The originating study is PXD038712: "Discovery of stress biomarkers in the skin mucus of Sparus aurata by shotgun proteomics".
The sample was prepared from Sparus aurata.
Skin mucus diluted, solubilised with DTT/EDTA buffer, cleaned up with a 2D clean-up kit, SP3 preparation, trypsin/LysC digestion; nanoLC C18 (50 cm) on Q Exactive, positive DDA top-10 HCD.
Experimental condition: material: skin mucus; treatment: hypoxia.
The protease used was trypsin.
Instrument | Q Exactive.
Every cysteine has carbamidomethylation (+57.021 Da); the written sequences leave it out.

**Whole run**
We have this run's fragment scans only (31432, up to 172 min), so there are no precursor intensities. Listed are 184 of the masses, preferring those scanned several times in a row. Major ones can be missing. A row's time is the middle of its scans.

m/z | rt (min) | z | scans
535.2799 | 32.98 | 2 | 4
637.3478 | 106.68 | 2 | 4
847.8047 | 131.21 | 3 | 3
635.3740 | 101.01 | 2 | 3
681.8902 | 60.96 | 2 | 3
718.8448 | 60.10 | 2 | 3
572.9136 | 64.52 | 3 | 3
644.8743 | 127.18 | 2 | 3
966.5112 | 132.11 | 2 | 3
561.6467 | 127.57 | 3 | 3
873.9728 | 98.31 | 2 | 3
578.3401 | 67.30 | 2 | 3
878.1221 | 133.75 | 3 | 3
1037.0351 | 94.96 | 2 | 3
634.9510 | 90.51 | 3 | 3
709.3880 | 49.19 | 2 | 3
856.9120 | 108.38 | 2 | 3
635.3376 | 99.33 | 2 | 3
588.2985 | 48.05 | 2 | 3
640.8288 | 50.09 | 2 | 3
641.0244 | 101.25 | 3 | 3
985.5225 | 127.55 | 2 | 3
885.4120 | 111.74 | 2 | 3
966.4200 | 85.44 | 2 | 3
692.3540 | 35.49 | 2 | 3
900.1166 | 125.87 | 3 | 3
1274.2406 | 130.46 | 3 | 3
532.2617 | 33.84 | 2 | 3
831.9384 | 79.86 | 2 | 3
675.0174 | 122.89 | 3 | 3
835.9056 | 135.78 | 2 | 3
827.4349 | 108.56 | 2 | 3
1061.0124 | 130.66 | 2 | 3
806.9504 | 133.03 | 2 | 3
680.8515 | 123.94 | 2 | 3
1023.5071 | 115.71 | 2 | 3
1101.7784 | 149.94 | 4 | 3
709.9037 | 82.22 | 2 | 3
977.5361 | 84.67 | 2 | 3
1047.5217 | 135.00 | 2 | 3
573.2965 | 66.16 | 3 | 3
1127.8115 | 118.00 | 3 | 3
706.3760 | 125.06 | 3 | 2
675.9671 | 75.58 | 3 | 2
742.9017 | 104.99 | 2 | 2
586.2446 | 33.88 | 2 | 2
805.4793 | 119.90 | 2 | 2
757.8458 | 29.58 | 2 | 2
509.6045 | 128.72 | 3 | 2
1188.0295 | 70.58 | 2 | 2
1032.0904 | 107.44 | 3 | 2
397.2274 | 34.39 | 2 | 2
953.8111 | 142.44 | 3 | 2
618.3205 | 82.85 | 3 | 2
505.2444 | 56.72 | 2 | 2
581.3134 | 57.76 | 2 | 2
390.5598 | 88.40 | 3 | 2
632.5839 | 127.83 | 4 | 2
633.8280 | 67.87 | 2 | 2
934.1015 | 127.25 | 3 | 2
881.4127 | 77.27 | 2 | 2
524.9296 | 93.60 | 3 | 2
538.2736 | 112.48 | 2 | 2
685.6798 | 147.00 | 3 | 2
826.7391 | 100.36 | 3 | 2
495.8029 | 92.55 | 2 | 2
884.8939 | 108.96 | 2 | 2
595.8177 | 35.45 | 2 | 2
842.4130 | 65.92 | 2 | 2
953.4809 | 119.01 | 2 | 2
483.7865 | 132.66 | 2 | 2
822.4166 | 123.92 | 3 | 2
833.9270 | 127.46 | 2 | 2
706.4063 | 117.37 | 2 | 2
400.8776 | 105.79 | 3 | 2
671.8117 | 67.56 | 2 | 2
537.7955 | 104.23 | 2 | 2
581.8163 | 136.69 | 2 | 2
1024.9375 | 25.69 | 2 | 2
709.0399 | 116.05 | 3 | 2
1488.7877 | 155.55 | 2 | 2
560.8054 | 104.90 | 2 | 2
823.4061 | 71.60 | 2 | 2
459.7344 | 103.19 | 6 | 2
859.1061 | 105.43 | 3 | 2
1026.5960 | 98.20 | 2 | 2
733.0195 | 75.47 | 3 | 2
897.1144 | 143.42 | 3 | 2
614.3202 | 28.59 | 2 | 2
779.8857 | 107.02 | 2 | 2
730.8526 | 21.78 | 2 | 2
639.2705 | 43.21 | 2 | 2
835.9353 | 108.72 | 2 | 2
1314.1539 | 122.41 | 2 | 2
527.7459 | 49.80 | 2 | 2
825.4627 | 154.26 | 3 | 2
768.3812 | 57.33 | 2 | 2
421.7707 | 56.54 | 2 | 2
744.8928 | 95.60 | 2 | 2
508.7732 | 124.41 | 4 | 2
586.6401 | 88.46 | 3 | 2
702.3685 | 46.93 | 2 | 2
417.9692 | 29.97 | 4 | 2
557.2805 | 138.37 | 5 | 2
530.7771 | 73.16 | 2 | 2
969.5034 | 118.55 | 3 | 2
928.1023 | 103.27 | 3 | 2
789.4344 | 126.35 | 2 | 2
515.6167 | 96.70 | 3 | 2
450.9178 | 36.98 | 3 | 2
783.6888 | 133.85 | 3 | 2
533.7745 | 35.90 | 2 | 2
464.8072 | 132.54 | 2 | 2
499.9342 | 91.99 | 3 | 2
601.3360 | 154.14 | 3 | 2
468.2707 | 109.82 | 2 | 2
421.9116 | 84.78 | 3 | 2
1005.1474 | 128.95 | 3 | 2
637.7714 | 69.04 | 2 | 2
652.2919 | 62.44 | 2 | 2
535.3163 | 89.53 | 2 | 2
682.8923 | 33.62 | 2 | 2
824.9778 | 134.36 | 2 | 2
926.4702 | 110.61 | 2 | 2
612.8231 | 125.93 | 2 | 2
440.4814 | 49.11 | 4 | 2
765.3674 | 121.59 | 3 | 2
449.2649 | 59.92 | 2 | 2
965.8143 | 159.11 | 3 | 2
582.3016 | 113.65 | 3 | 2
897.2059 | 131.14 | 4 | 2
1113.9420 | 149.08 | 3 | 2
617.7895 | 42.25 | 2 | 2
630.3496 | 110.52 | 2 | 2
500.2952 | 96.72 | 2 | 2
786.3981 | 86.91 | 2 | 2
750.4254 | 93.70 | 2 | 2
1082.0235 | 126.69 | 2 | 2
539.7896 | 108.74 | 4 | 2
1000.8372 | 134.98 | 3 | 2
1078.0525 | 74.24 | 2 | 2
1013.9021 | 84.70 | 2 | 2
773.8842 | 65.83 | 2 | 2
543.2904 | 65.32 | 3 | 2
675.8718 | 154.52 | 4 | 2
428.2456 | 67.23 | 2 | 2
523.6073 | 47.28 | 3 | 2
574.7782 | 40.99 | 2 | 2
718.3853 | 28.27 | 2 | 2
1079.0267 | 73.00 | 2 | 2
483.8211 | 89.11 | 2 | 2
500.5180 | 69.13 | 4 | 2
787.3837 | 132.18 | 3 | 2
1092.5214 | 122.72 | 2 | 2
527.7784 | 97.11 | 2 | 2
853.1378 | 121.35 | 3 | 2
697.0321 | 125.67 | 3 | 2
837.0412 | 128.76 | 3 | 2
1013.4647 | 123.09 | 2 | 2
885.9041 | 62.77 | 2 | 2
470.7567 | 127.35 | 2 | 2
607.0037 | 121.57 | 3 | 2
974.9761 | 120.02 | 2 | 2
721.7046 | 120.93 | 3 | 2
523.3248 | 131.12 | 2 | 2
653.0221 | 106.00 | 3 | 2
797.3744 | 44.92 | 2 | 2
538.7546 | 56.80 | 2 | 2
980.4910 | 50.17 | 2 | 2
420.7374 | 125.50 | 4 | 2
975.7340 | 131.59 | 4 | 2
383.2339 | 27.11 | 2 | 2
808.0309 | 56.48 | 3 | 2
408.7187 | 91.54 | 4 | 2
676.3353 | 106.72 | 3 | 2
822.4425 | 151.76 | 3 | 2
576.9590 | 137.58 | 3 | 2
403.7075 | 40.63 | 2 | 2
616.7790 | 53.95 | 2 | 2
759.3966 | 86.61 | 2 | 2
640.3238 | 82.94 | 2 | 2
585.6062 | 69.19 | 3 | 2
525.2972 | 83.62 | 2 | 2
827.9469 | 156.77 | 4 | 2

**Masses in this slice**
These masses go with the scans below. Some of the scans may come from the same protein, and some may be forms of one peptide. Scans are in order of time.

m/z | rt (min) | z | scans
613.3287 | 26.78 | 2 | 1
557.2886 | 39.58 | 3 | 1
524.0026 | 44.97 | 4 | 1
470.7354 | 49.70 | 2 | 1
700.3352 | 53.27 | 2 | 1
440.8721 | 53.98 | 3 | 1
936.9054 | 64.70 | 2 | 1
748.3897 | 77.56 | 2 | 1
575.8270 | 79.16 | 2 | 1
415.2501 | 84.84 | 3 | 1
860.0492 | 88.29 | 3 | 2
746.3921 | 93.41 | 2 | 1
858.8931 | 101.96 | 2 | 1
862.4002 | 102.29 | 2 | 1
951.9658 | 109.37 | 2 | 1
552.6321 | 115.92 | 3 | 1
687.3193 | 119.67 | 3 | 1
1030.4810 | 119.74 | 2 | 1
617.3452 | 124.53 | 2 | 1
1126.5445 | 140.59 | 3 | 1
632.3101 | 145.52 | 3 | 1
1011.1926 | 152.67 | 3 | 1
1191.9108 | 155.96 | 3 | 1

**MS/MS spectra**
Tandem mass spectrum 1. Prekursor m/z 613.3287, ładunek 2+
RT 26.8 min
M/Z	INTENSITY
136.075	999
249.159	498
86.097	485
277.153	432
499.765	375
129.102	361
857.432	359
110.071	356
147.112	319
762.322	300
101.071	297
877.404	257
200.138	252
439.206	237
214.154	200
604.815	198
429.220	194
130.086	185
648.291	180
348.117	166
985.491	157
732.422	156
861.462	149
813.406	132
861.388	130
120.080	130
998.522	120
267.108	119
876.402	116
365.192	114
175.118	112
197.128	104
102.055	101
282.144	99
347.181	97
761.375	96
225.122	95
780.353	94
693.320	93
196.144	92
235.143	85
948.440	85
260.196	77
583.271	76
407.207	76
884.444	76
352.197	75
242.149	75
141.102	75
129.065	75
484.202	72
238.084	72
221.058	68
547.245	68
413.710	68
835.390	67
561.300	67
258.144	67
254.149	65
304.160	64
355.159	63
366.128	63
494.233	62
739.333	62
Peak assignments:
147.112,y1
260.196,y2
732.422,y7
861.462,y8
998.522,y9
499.765,y9++
365.192,b3
494.233,b4
129.102,y1-H2O
130.086,y1-NH3
347.181,b3-H2O
200.138,a2
604.815,precursor-NH3++
258.144,internal-VSA
86.097,immonium L/I
101.071,immonium Q
102.055,immonium E
110.071,immonium H
Proposed sequence: NIHESVSAQIK - secure, 99%

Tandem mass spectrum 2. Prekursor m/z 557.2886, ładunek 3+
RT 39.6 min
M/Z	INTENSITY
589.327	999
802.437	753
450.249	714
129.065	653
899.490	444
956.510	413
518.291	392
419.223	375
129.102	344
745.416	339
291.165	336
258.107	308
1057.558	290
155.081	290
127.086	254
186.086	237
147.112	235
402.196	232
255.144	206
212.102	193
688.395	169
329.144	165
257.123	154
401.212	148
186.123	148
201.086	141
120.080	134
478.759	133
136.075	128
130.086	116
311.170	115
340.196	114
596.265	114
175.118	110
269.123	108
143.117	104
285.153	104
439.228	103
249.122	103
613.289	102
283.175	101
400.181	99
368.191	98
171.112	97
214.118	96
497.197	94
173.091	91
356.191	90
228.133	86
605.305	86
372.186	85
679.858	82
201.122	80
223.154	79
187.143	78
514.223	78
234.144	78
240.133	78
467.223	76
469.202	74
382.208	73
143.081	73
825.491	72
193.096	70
Peak assignments:
147.112,y1
234.144,y2
291.165,y3
419.223,y4
518.291,y5
589.327,y6
688.395,y7
745.416,y8
802.437,y9
899.490,y10
450.249,y10++
956.510,y11
478.759,y11++
1057.558,y12
129.065,b2
258.107,b3
329.144,b4
400.181,b5
514.223,b6
613.289,b7
129.102,y1-H2O
130.086,y1-NH3
401.212,y4-H2O
402.196,y4-NH3
497.197,b6-NH3
596.265,b7-NH3
372.186,a5
127.086,internal-GP-CO
143.081,internal-AA
143.117,internal-VA-CO
155.081,internal-GP
171.112,internal-VA
173.091,internal-AE-CO
186.086,internal-AN
186.123,internal-NV-CO
201.086,internal-AE
201.122,internal-VT
212.102,internal-GPG
214.118,internal-NV
228.133,internal-VQ
257.123,internal-AAN
269.123,internal-GPGG
285.153,internal-ANV
311.170,internal-PGGV
356.191,internal-AANV
382.208,internal-PGGVA
Proposed sequence: GAEAANVTGPGGVAVQGSK - secure, 99%

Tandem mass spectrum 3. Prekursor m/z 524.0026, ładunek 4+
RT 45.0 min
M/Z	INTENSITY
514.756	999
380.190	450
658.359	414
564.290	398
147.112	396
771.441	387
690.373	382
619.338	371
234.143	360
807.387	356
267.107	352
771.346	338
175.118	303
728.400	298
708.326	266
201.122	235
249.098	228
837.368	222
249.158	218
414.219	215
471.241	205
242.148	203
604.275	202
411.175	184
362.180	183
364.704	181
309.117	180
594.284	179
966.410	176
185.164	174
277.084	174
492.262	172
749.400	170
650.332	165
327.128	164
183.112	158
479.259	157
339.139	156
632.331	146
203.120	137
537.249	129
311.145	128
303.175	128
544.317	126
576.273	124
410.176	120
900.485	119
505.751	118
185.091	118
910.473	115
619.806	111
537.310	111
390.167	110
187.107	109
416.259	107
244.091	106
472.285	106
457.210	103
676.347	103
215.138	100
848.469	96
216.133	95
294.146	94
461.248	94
Peak assignments:
147.112,y1
234.143,y2
619.338,y7
690.373,y8
414.219,y9++
471.241,y11++
514.756,y12++
564.290,y13++
267.107,b2
380.190,b3
479.259,b4
594.284,b5
708.326,b6
837.368,b7
966.410,b8
216.133,y2-H2O
505.751,y12-H2O++
619.806,y14-H2O++
249.098,b2-H2O
362.180,b3-H2O
461.248,b4-H2O
576.273,b5-H2O
183.112,internal-SL-H2O
187.107,internal-VS
201.122,internal-SL
244.091,internal-NE
339.139,internal-SGGH
Proposed sequence: EHLVDNEEVSGGHAGAGSLSK - secure, 99%

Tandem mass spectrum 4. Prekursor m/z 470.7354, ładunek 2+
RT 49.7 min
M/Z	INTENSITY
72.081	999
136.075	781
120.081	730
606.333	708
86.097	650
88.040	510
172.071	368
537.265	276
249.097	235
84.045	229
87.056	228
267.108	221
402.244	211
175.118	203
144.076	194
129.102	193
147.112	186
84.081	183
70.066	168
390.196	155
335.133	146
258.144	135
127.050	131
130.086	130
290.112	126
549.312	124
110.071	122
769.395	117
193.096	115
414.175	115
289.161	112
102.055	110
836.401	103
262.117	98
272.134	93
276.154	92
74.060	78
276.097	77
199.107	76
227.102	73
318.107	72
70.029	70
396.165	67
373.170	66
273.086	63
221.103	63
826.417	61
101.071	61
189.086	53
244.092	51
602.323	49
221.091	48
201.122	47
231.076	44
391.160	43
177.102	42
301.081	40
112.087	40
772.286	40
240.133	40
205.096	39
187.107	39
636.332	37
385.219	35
Peak assignments:
175.118,y1
289.161,y2
402.244,y3
549.312,y4
606.333,y5
769.395,y6
826.417,y7
172.071,b2
335.133,b3
272.134,y2-NH3
385.219,y3-NH3
318.107,b3-NH3
87.056,a1
144.076,a2
177.102,internal-GF-CO
193.096,internal-GY-CO
205.096,internal-GF
221.091,internal-GY
86.097,immonium L/I
112.087,immonium R-NH3
120.081,immonium F
136.075,immonium Y
Proposed sequence: NGYGFINR - secure, 99%
Further peaks fit a co-eluting peptide: EHFQDDVFNEK, charge 3, m/z 469.88; its peaks: y1 147.112, b2 267.108, y2 276.154, y3 390.196, b3 414.175, y4 537.265, y5 636.332, b6 772.286

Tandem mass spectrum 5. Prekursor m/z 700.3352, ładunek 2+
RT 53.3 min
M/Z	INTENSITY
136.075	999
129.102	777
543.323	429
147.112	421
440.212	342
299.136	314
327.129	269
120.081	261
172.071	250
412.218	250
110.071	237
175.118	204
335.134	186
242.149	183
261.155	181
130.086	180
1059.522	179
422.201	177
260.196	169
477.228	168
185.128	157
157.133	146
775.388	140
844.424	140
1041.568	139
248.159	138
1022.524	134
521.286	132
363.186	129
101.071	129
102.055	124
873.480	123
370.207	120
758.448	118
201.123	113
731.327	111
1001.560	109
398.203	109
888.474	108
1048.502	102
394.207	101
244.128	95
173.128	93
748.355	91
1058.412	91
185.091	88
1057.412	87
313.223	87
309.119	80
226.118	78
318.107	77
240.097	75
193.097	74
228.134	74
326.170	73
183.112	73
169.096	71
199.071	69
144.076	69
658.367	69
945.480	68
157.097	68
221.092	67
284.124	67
Compared with scan 4, this peptide measures about 459.20 Da heavier. Recurring here: scan 4's b2 and b3. Moved by the same mass: scan 4's y2 to 748.355 (y6 here).
Peak assignments:
147.112,y1
248.159,y2
363.186,y3
477.228,y4
748.355,y6
172.071,b2
335.134,b3
129.102,y1-H2O
130.086,y1-NH3
731.327,y6-NH3
1048.502,y9-NH3
318.107,b3-NH3
144.076,a2
120.081,immonium F
136.075,immonium Y
Proposed sequence: NGYGFINR(+0.98)NDTK - secure, 98%

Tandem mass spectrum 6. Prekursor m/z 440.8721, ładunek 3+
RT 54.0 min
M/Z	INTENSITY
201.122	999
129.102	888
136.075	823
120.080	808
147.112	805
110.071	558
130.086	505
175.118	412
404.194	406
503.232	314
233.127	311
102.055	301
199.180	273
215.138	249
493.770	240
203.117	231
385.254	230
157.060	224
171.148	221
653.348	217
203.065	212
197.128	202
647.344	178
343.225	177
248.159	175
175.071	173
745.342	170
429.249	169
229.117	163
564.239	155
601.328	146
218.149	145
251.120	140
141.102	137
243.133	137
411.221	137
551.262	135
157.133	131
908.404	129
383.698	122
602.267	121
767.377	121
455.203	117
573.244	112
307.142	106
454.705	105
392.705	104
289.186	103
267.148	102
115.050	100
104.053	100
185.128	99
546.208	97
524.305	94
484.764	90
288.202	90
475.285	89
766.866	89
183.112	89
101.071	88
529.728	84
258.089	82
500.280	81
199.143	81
Peak assignments:
147.112,y1
307.142,y2
404.194,y3
551.262,y4
745.342,y6
908.404,y7
454.705,y7++
503.232,y8++
203.065,b2
129.102,y1-H2O
130.086,y1-NH3
175.071,a2
455.203,internal-PYGH
602.267,internal-PYGHF
110.071,immonium H
120.080,immonium F
136.075,immonium Y
Proposed sequence: SDIPYGHFPCK - secure, 99%

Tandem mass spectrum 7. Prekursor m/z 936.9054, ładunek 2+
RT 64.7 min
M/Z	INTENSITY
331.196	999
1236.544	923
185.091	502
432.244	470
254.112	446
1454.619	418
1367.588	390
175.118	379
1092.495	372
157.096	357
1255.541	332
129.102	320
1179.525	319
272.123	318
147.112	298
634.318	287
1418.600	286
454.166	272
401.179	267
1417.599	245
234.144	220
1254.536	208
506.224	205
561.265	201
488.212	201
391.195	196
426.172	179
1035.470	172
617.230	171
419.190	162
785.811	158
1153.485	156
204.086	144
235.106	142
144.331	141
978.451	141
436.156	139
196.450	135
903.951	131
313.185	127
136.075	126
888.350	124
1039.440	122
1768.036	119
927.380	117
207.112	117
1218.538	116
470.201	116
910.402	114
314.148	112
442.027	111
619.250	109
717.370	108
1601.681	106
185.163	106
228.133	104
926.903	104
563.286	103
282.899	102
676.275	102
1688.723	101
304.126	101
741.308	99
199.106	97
Peak assignments:
147.112,y1
234.144,y2
331.196,y3
432.244,y4
563.286,y5
634.318,y6
978.451,y10
1035.470,y11
1092.495,y12
1179.525,y13
1236.544,y14
1367.588,y15
1454.619,y16
1601.681,y17
1688.723,y18
185.091,b2
272.123,b3
419.190,b4
506.224,b5
129.102,y1-H2O
313.185,y3-H2O
1218.538,y14-H2O
254.112,b3-H2O
401.179,b4-H2O
488.212,b5-H2O
619.250,b6-H2O
676.275,b7-H2O
157.096,a2
391.195,a4
199.106,internal-TP
207.112,internal-SF-CO
235.106,internal-SF
Proposed sequence: SPSFSMGSGGGSAEAMTPSK - secure, 99%

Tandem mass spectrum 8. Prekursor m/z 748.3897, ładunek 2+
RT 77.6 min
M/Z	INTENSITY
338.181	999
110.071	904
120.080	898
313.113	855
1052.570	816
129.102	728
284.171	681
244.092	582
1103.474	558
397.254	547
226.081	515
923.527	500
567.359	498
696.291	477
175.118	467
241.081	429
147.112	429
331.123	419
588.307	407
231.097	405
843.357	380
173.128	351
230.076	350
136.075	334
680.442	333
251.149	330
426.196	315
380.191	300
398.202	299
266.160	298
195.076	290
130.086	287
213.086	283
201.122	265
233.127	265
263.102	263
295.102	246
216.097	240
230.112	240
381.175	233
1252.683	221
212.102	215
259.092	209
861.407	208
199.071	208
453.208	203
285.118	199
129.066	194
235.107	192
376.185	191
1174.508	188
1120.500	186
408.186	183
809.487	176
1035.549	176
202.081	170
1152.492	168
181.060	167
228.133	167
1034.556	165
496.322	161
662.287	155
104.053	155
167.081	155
Peak assignments:
147.112,y1
284.171,y2
397.254,y3
496.322,y4
567.359,y5
680.442,y6
809.487,y7
923.527,y8
1052.570,y9
1252.683,y11
244.092,b2
331.123,b3
129.102,y1-H2O
130.086,y1-NH3
266.160,y2-H2O
1034.556,y9-H2O
1035.549,y9-NH3
226.081,b2-H2O
313.113,b3-H2O
426.196,b4-H2O
216.097,a2
110.071,immonium H
Proposed sequence: ENSIENEIAVLHK - secure, 99%

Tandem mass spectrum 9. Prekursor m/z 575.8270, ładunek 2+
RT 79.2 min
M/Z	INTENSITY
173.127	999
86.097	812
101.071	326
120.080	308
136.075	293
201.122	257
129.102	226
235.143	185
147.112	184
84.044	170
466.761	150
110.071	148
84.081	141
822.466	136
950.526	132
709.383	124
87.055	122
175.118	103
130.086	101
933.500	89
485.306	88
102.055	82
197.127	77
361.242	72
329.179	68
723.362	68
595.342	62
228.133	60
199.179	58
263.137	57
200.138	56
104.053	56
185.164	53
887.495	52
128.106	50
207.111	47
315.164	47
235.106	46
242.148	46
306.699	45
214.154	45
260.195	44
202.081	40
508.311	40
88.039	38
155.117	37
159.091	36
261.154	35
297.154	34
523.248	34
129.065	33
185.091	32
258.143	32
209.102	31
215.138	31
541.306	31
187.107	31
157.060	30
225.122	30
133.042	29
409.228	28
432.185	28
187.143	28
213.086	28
Peak assignments:
147.112,y1
260.195,y2
361.242,y3
508.311,y4
595.342,y5
709.383,y6
822.466,y7
950.526,y8
201.122,b2
329.179,b3
129.102,y1-H2O
130.086,y1-NH3
933.500,y8-NH3
466.761,y8-H2O++
173.127,a2
187.143,internal-TI-CO
197.127,internal-TI-H2O
200.138,internal-VQ-CO
202.081,internal-NS
207.111,internal-SF-CO
214.154,internal-QL-CO
215.138,internal-TI
228.133,internal-VQ
235.106,internal-SF
242.148,internal-QL
297.154,internal-LNS-H2O
315.164,internal-LNS
84.044,immonium Q-NH3
84.081,immonium K-NH3
86.097,immonium L/I
87.055,immonium N
101.071,immonium Q
120.080,immonium F
Proposed sequence: TVQLNSFTIK - secure, 99%

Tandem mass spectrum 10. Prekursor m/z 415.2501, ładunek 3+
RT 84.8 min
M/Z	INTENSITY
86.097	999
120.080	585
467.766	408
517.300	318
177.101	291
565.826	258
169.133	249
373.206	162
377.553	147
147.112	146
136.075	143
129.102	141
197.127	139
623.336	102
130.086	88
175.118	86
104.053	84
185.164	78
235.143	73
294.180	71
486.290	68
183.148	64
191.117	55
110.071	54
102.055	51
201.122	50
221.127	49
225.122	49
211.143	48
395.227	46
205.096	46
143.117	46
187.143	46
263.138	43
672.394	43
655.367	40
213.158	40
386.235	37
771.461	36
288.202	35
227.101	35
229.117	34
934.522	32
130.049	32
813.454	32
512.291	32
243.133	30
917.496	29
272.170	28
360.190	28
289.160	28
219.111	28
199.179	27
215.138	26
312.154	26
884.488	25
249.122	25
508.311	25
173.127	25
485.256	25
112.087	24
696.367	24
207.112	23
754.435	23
Peak assignments:
175.118,y1
272.170,y2
672.394,y5
771.461,y6
386.235,y6++
934.522,y7
467.766,y7++
517.300,y8++
565.826,y9++
377.553,y9+++
211.143,b2
655.367,y5-NH3
754.435,y6-NH3
917.496,y7-NH3
183.148,a2
169.133,internal-PV-CO
197.127,internal-PV
235.143,internal-VY-CO
263.138,internal-VY
360.190,internal-PVY
86.097,immonium L/I
104.053,immonium M
112.087,immonium R-NH3
136.075,immonium Y
Proposed sequence: IPVYVMIRPR - secure, 99%

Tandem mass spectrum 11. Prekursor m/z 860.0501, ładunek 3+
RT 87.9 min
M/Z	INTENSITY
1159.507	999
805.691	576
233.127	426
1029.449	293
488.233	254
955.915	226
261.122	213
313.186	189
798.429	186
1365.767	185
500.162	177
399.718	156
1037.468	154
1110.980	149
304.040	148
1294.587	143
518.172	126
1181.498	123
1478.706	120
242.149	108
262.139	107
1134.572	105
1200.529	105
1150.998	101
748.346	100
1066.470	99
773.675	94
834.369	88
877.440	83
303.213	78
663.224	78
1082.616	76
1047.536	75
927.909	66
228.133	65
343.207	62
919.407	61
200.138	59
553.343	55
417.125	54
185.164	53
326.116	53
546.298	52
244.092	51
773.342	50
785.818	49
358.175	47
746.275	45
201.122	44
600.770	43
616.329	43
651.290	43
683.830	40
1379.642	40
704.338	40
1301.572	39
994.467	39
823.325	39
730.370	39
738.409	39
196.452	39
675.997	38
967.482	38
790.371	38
Peak assignments:
343.207,y3
798.429,y7
399.718,y7++
683.830,y13++
748.346,y14++
834.369,y16++
955.915,y19++
1029.449,y20++
1110.980,y21++
1159.507,y22++
773.342,y22+++
805.691,y23+++
261.122,b2
358.175,b3
1150.998,y22-NH3++
233.127,a2
244.092,internal-EN
773.675,y22+++ iso1
Proposed sequence: YPPYFGGEGDENQGGPDQGNRPAR - probable, 90%

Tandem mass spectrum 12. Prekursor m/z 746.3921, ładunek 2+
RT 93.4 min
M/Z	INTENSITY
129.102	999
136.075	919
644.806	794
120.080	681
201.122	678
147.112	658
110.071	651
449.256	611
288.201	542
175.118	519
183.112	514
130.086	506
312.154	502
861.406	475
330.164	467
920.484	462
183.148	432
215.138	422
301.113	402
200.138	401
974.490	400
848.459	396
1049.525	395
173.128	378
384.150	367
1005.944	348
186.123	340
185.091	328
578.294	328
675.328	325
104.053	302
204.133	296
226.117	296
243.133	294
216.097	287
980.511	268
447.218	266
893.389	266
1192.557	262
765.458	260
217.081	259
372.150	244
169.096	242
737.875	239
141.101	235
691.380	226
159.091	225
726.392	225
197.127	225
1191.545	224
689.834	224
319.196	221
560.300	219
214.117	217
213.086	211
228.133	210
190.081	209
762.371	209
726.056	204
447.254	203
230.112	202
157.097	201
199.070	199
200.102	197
Peak assignments:
147.112,y1
319.196,y3
447.254,y4
578.294,y5
691.380,y6
920.484,y8
1049.525,y9
201.122,b2
330.164,b3
129.102,y1-H2O
130.086,y1-NH3
183.112,b2-H2O
312.154,b3-H2O
173.128,a2
737.875,precursor-NH3++
104.053,immonium M
Proposed sequence: ISELETQLMQATK - secure, 99%
Further peaks fit a co-eluting peptide: DGQAM(+15.99)LWDLNEGK, charge 2, m/z 746.84; its peaks: y2 204.133, b3 301.113, b4 372.150, y4 447.218, y5 560.300, y6 675.328, y7 861.406, y8 974.490, y10 1192.557

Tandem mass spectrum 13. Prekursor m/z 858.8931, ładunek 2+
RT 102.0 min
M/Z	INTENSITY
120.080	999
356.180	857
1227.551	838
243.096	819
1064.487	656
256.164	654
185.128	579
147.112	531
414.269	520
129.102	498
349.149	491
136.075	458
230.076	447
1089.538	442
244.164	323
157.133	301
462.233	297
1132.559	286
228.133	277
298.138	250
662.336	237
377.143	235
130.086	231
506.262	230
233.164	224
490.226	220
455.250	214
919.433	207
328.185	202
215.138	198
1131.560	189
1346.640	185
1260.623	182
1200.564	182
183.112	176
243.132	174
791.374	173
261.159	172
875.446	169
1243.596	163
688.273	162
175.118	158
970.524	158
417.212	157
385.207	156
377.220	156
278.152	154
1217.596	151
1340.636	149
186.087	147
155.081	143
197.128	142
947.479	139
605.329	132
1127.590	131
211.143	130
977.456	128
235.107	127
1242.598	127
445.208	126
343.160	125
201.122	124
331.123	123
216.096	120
Peak assignments:
147.112,y1
278.152,y2
377.220,y3
506.262,y4
605.329,y5
977.456,y8
1064.487,y9
1227.551,y10
1340.636,y11
230.076,b3
377.143,b4
490.226,b5
129.102,y1-H2O
130.086,y1-NH3
349.149,a4
462.233,a5
328.185,internal-VEV
331.123,internal-SDQ
120.080,immonium F
136.075,immonium Y
Proposed sequence: GGDFLYSDQEVEVMK - secure, 99%

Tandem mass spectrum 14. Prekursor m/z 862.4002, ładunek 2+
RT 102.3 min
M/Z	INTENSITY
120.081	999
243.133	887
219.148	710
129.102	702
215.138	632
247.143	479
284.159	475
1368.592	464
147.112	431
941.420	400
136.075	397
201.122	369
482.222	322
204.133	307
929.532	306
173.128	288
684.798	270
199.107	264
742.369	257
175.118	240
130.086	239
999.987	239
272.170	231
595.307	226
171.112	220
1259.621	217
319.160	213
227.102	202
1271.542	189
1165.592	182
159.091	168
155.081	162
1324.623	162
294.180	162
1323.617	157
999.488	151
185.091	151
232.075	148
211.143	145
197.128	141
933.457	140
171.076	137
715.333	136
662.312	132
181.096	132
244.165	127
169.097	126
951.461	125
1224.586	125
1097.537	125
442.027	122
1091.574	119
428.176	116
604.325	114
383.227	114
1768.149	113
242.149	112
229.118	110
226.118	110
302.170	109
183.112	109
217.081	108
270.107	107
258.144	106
Peak assignments:
147.112,y1
294.180,y2
715.333,y5
941.420,y7
1271.542,y10
1368.592,y11
684.798,y11++
243.133,b2
129.102,y1-H2O
130.086,y1-NH3
215.138,a2
428.176,internal-PTDN
120.081,immonium F
136.075,immonium Y
Proposed sequence: LELPTDNPEYEEFK - probable, 90%
Further peaks fit a co-eluting peptide: FVTSGGDGM(+15.99)IFIYDGK, charge 2, m/z 861.90; its peaks: y2 204.133, b2 247.143, y3 319.160, y4 482.222, y5 595.307, y6 742.369

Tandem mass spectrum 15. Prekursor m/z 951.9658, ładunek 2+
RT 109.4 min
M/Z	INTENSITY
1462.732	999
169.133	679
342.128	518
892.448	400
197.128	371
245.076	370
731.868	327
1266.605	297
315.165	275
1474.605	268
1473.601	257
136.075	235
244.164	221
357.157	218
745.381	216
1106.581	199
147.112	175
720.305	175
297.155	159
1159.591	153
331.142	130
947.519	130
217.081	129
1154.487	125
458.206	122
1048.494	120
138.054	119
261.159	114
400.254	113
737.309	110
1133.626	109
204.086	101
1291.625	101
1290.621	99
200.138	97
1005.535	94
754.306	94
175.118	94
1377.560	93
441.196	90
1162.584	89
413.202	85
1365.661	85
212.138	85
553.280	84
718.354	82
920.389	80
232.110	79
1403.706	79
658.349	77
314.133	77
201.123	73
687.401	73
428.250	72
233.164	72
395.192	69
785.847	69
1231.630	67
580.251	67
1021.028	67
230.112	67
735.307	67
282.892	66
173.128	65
Peak assignments:
147.112,y1
244.164,y2
658.349,y6
745.381,y7
892.448,y8
1005.535,y9
1106.581,y10
1266.605,y11
1462.732,y13
731.868,y13++
245.076,b2
342.128,b3
441.196,b4
217.081,a2
314.133,a3
413.202,a4
169.133,internal-PV-CO
197.128,internal-PV
230.112,internal-TQ
233.164,internal-IF-CO
261.159,internal-IF
357.157,internal-PVC
458.206,internal-PVCT
553.280,internal-PVPVC
718.354,internal-PVCTIF
Proposed sequence: DEPVPVCTIFSQGTQPK - secure, 99%

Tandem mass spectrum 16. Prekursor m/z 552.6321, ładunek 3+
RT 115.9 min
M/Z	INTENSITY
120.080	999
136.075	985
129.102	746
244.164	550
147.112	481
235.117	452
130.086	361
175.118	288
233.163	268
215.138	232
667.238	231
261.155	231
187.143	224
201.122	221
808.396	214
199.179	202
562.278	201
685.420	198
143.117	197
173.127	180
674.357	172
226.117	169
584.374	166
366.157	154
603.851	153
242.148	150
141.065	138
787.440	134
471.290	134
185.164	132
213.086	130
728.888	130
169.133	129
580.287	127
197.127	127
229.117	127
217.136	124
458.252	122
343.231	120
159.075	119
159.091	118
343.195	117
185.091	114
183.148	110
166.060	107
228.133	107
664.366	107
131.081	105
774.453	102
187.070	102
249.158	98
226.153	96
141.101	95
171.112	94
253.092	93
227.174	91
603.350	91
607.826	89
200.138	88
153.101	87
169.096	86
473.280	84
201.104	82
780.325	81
Peak assignments:
147.112,y1
244.164,y2
343.231,y3
471.290,y4
584.374,y5
685.420,y6
235.117,b2
366.157,b3
580.287,b5
808.396,b7
129.102,y1-H2O
130.086,y1-NH3
226.153,y2-H2O
562.278,b5-H2O
343.195,internal-TIQ
136.075,immonium Y
Proposed sequence: PHMITLDYTIQVPK - secure, 99%

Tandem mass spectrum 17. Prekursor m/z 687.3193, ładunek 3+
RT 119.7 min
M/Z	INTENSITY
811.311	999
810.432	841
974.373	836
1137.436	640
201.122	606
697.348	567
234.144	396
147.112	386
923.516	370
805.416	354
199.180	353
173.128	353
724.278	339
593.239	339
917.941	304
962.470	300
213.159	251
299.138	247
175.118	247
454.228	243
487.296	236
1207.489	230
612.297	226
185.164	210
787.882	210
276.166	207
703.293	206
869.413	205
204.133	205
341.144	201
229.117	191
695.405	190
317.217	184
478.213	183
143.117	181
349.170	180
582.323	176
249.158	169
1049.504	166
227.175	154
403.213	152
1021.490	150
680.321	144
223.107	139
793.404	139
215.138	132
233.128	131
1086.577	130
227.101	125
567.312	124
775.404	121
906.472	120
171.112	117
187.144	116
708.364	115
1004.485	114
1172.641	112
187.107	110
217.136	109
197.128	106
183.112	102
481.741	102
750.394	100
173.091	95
Peak assignments:
147.112,y1
234.144,y2
349.170,y3
478.213,y4
593.239,y5
724.278,y6
811.311,y7
974.373,y8
1137.436,y9
229.117,b2
697.348,b6
810.432,b7
923.516,b8
1086.577,b9
680.321,b6-NH3
793.404,b7-NH3
201.122,a2
199.180,internal-LL-CO
227.101,internal-PE
227.175,internal-LL
341.144,internal-PEN
454.228,internal-PENL
567.312,internal-PENLL
Proposed sequence: DLKPENLLYYSMDEDSK - secure, 99%

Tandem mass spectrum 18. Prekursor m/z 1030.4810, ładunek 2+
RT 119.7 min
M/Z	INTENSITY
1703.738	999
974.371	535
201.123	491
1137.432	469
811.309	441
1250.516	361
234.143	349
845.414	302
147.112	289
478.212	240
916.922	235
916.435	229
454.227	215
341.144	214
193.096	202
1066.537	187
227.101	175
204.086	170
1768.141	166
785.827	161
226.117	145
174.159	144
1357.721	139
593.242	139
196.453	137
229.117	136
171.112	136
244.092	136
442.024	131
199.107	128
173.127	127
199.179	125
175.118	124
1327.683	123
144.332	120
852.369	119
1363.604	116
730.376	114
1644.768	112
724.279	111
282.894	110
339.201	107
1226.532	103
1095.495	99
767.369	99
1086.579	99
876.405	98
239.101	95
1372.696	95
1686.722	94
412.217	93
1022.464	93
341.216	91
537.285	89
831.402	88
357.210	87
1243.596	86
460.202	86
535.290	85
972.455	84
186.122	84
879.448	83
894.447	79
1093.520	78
The same neutral mass as scan 17, in a different charge state and at about the same time. The peaks in common include that scan's y1, y2, y4, y5, y6, y7, y8 and y9.
Peak assignments:
147.112,y1
234.143,y2
478.212,y4
593.242,y5
724.279,y6
811.309,y7
974.371,y8
1137.432,y9
1250.516,y10
1363.604,y11
1703.738,y14
852.369,y14++
229.117,b2
357.210,b3
1086.579,b9
460.202,y4-H2O
1686.722,y14-NH3
339.201,b3-H2O
201.123,a2
199.107,internal-PE-CO
227.101,internal-PE
244.092,internal-EN
341.144,internal-PEN
341.216,internal-NLL
454.227,internal-PENL
730.376,internal-PENLLY
Proposed sequence: DLKPENLLYYSMDEDSK - secure, 99%

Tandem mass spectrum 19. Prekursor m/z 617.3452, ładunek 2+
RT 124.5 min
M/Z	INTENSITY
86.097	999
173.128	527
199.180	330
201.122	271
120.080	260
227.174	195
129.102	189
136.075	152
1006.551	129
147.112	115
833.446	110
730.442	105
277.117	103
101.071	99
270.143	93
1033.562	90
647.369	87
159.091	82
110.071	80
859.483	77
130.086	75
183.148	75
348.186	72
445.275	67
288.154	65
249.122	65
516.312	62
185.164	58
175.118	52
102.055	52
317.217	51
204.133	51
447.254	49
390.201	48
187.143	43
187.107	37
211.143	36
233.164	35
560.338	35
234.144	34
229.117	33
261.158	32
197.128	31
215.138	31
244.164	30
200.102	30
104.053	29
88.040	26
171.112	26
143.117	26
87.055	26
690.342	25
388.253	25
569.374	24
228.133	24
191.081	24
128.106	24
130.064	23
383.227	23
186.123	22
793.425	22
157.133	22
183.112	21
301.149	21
Peak assignments:
147.112,y1
234.144,y2
348.186,y3
447.254,y4
560.338,y5
647.369,y6
833.446,y7
1033.562,y9
201.122,b2
288.154,b3
129.102,y1-H2O
130.086,y1-NH3
183.112,b2-H2O
270.143,b3-H2O
383.227,b4-H2O
173.128,a2
187.107,internal-VS
301.149,internal-VNS
86.097,immonium L/I
87.055,immonium N
159.091,immonium W
Proposed sequence: TVSLWSLVNSK - secure, 99%
Further peaks fit a co-eluting peptide: ILFEITAGALGK, charge 2, m/z 616.87; its peaks: y2 204.133, b2 227.174, y3 317.217, y4 388.253, y5 445.275, y6 516.312, y8 730.442, y9 859.483, y10 1006.551

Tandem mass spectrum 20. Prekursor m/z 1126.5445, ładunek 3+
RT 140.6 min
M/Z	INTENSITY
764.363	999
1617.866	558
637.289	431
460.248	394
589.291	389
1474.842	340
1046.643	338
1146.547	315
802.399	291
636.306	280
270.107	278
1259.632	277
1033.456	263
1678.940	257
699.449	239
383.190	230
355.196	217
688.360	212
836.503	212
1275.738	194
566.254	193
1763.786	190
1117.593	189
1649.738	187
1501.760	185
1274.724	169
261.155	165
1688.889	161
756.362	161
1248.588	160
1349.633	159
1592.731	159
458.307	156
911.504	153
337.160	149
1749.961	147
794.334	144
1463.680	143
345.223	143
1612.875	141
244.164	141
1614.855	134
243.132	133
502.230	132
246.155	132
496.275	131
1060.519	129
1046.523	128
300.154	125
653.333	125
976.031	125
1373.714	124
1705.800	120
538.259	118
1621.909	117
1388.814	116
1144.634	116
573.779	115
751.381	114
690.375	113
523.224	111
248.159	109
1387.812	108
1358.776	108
Peak assignments:
261.155,y2
460.248,y4
589.291,y5
688.360,y6
802.399,y7
1046.523,y9
1248.588,y11
1349.633,y12
1463.680,y13
1592.731,y14
1649.738,y15
1763.786,y16
337.160,b3
523.224,b5
636.306,b6
764.363,b7
1033.456,b10
1146.547,b11
573.779,b11++
1259.632,b12
1501.760,b14
751.381,b14++
1614.855,b15
243.132,internal-LE
270.107,internal-PGD
300.154,internal-ADL
383.190,internal-PGDI
496.275,internal-PGDII
Proposed sequence: AHQADLQPGDIILEINGENTSDMLNVEAQNK - secure, 99%
Further peaks fit a co-eluting peptide: MAVEAAGFSLNNPLHQIIVAR, charge 2, m/z 1126.11; its peaks: y2 246.155, y3 345.223, y4 458.307, b5 502.230, y6 699.449, y7 836.503, y9 1046.643, y11 1274.724, y12 1387.812, y13 1474.842, y14 1621.909, y15 1678.940, y16 1749.961

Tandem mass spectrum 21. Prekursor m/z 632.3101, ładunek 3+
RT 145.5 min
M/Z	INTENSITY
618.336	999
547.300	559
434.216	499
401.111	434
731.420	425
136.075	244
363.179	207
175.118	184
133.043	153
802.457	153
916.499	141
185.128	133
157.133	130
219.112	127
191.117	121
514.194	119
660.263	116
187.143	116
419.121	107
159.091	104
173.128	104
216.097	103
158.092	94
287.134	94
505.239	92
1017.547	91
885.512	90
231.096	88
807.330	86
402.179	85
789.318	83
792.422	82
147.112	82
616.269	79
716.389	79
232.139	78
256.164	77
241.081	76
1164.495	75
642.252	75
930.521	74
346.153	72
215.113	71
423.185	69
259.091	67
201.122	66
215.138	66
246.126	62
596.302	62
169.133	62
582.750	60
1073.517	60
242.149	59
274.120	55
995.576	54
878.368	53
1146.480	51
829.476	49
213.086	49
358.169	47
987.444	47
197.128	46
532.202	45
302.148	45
Peak assignments:
175.118,y1
232.139,y2
363.179,y3
434.216,y4
547.300,y5
618.336,y6
731.420,y7
802.457,y8
916.499,y9
1017.547,y10
259.091,b2
419.121,b3
532.202,b4
660.263,b5
807.330,b6
878.368,b7
1164.495,b10
158.092,y1-NH3
215.113,y2-NH3
346.153,y3-NH3
241.081,b2-H2O
401.111,b3-H2O
514.194,b4-H2O
642.252,b5-H2O
789.318,b6-H2O
1146.480,b10-H2O
231.096,a2
157.133,internal-AL-CO
185.128,internal-AL
191.117,internal-FA-CO
216.097,internal-TN
219.112,internal-FA
242.149,internal-LQ
246.126,internal-CL-CO
256.164,internal-ALA
274.120,internal-CL
287.134,internal-ATN
358.169,internal-ATNA
402.179,internal-CLQ
133.043,immonium C(cam)
Proposed sequence: EECLQFATNALALAMGR - secure, 99%

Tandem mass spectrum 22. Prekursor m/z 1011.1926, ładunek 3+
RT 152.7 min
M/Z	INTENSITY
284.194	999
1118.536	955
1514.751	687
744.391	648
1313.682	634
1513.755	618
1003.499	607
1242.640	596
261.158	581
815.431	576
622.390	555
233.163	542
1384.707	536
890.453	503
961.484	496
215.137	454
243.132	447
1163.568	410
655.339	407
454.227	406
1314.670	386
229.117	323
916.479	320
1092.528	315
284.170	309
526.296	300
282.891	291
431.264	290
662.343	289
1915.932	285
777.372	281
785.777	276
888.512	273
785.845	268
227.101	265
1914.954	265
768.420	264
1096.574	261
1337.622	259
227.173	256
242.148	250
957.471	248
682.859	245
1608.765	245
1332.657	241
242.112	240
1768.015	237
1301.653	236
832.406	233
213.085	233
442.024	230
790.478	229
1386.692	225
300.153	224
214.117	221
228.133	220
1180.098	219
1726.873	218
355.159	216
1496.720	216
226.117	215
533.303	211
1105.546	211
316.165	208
Peak assignments:
284.170,y2
526.296,y4
655.339,y5
768.420,y6
1242.640,y10
1313.682,y11
1384.707,y12
1513.755,y13
1915.932,y17
1180.098,y22++
284.194,b3
431.264,b4
1496.720,y13-NH3
300.153,internal-VEA
1514.751,y13 iso1
Proposed sequence: GLLFLETSALASTN(+0.98)VEAAFNNVLEEIHK - uncertain, 55% or GLLFLETSALASTNVEAAFNNVLEEIHK picked at isotope +1 - outside chance, 5%
The 1 Da shift has two readings: isotope or deamidation.

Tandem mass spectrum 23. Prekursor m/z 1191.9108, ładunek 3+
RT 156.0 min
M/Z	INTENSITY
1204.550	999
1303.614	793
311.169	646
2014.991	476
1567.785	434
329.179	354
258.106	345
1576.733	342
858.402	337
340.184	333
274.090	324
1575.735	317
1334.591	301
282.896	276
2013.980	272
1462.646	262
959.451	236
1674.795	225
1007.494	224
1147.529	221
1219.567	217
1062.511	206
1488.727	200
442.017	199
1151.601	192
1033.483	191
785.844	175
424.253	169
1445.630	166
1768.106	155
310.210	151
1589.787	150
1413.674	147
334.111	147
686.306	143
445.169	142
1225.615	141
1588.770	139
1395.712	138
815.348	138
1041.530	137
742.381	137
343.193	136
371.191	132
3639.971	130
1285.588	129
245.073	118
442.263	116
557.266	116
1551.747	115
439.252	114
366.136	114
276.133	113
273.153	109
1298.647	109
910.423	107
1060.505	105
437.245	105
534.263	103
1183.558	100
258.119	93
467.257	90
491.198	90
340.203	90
Peak assignments:
1033.483,y8
1219.567,y9
1334.591,y10
1462.646,y11
1575.735,y12
1674.795,y13
2013.980,y16
1007.494,y16++
258.106,b3
371.191,b4
557.266,b5
686.306,b6
815.348,b7
1041.530,b9
1285.588,b11
1445.630,y11-NH3
1062.511,y17-H2O++
910.423,b8-H2O
343.193,a4
311.169,internal-SQL-H2O
329.179,internal-SQL
340.184,internal-PEI
439.252,internal-PEIV
445.169,internal-WEE
1576.733,y12 iso1
2014.991,y16 iso1
Proposed sequence: AEGLWEELLDEFQPEIVIQDWYEESQLHK - secure, 99%

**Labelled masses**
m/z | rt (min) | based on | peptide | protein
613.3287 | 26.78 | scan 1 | NIHESVSAQIK | CAMK1
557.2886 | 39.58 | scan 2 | GAEAANVTGPGGVAVQGSK | YBX1
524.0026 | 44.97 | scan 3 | EHLVDNEEVSGGHAGAGSLSK | GIPC2
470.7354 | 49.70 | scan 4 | NGYGFINR | YBX1
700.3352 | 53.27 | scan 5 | NGYGFINR(+0.98)NDTK | YBX1
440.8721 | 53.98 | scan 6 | SDIPYGHFPCK | LLGL2
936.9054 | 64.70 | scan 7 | SPSFSMGSGGGSAEAMTPSK | TRAPPC12
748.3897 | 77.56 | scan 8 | ENSIENEIAVLHK | CAMK1
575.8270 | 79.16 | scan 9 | TVQLNSFTIK | RAB25
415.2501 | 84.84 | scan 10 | IPVYVMIRPR | CUTC
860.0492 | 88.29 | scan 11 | YPPYFGGEGDENQGGPDQGNRPAR | YBX1
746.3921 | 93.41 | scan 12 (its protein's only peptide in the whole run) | ISELETQLMQATK | FMNL1 (rests on one peptide)
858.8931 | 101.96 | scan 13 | GGDFLYSDQEVEVMK | CUTC
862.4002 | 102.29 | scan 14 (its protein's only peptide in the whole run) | LELPTDNPEYEEFK | RNF181 (rests on one peptide)
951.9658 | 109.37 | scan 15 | DEPVPVCTIFSQGTQPK | TRAPPC12
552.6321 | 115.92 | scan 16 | PHMITLDYTIQVPK | GNMT
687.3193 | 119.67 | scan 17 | DLKPENLLYYSMDEDSK | CAMK1
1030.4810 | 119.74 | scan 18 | DLKPENLLYYSMDEDSK | CAMK1
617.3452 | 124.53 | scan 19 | TVSLWSLVNSK | MTM1
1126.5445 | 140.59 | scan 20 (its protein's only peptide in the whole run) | AHQADLQPGDIILEINGENTSDMLNVEAQNK | PDLIM2 (rests on one peptide)
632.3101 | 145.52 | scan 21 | EECLQFATNALALAMGR | psmb12
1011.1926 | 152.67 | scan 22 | GLLFLETSALASTN(+0.98)VEAAFNNVLEEIHK (uncertain) | RAB25, if the peptide is right
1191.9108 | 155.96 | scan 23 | AEGLWEELLDEFQPEIVIQDWYEESQLHK | nccrp1

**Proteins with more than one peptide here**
- Scans 1, 8, 17 and 18: 3 peptides of Calcium/calmodulin dependent protein kinase I (CAMK1, A0A671W072). These scans cover residues 112-124, 193-209 and 337-347 of its 418 residues.
- Scans 2, 4, 5 and 11: 4 peptides of Y box binding protein 1 (YBX1, A0A671TKV3). These scans cover residues 51-62, 100-118 and 188-211 of its 300 residues.
- Scans 7 and 15: 2 peptides of Trafficking protein particle complex subunit 12 (TRAPPC12, A0A671VWS3). These scans cover residues 214-230 and 244-263 of its 839 residues.
- Scans 10 and 13: 2 peptides of Copper homeostasis protein cutC homolog (CUTC, A0A671YE60). These scans cover residues 55-79 of its 251 residues.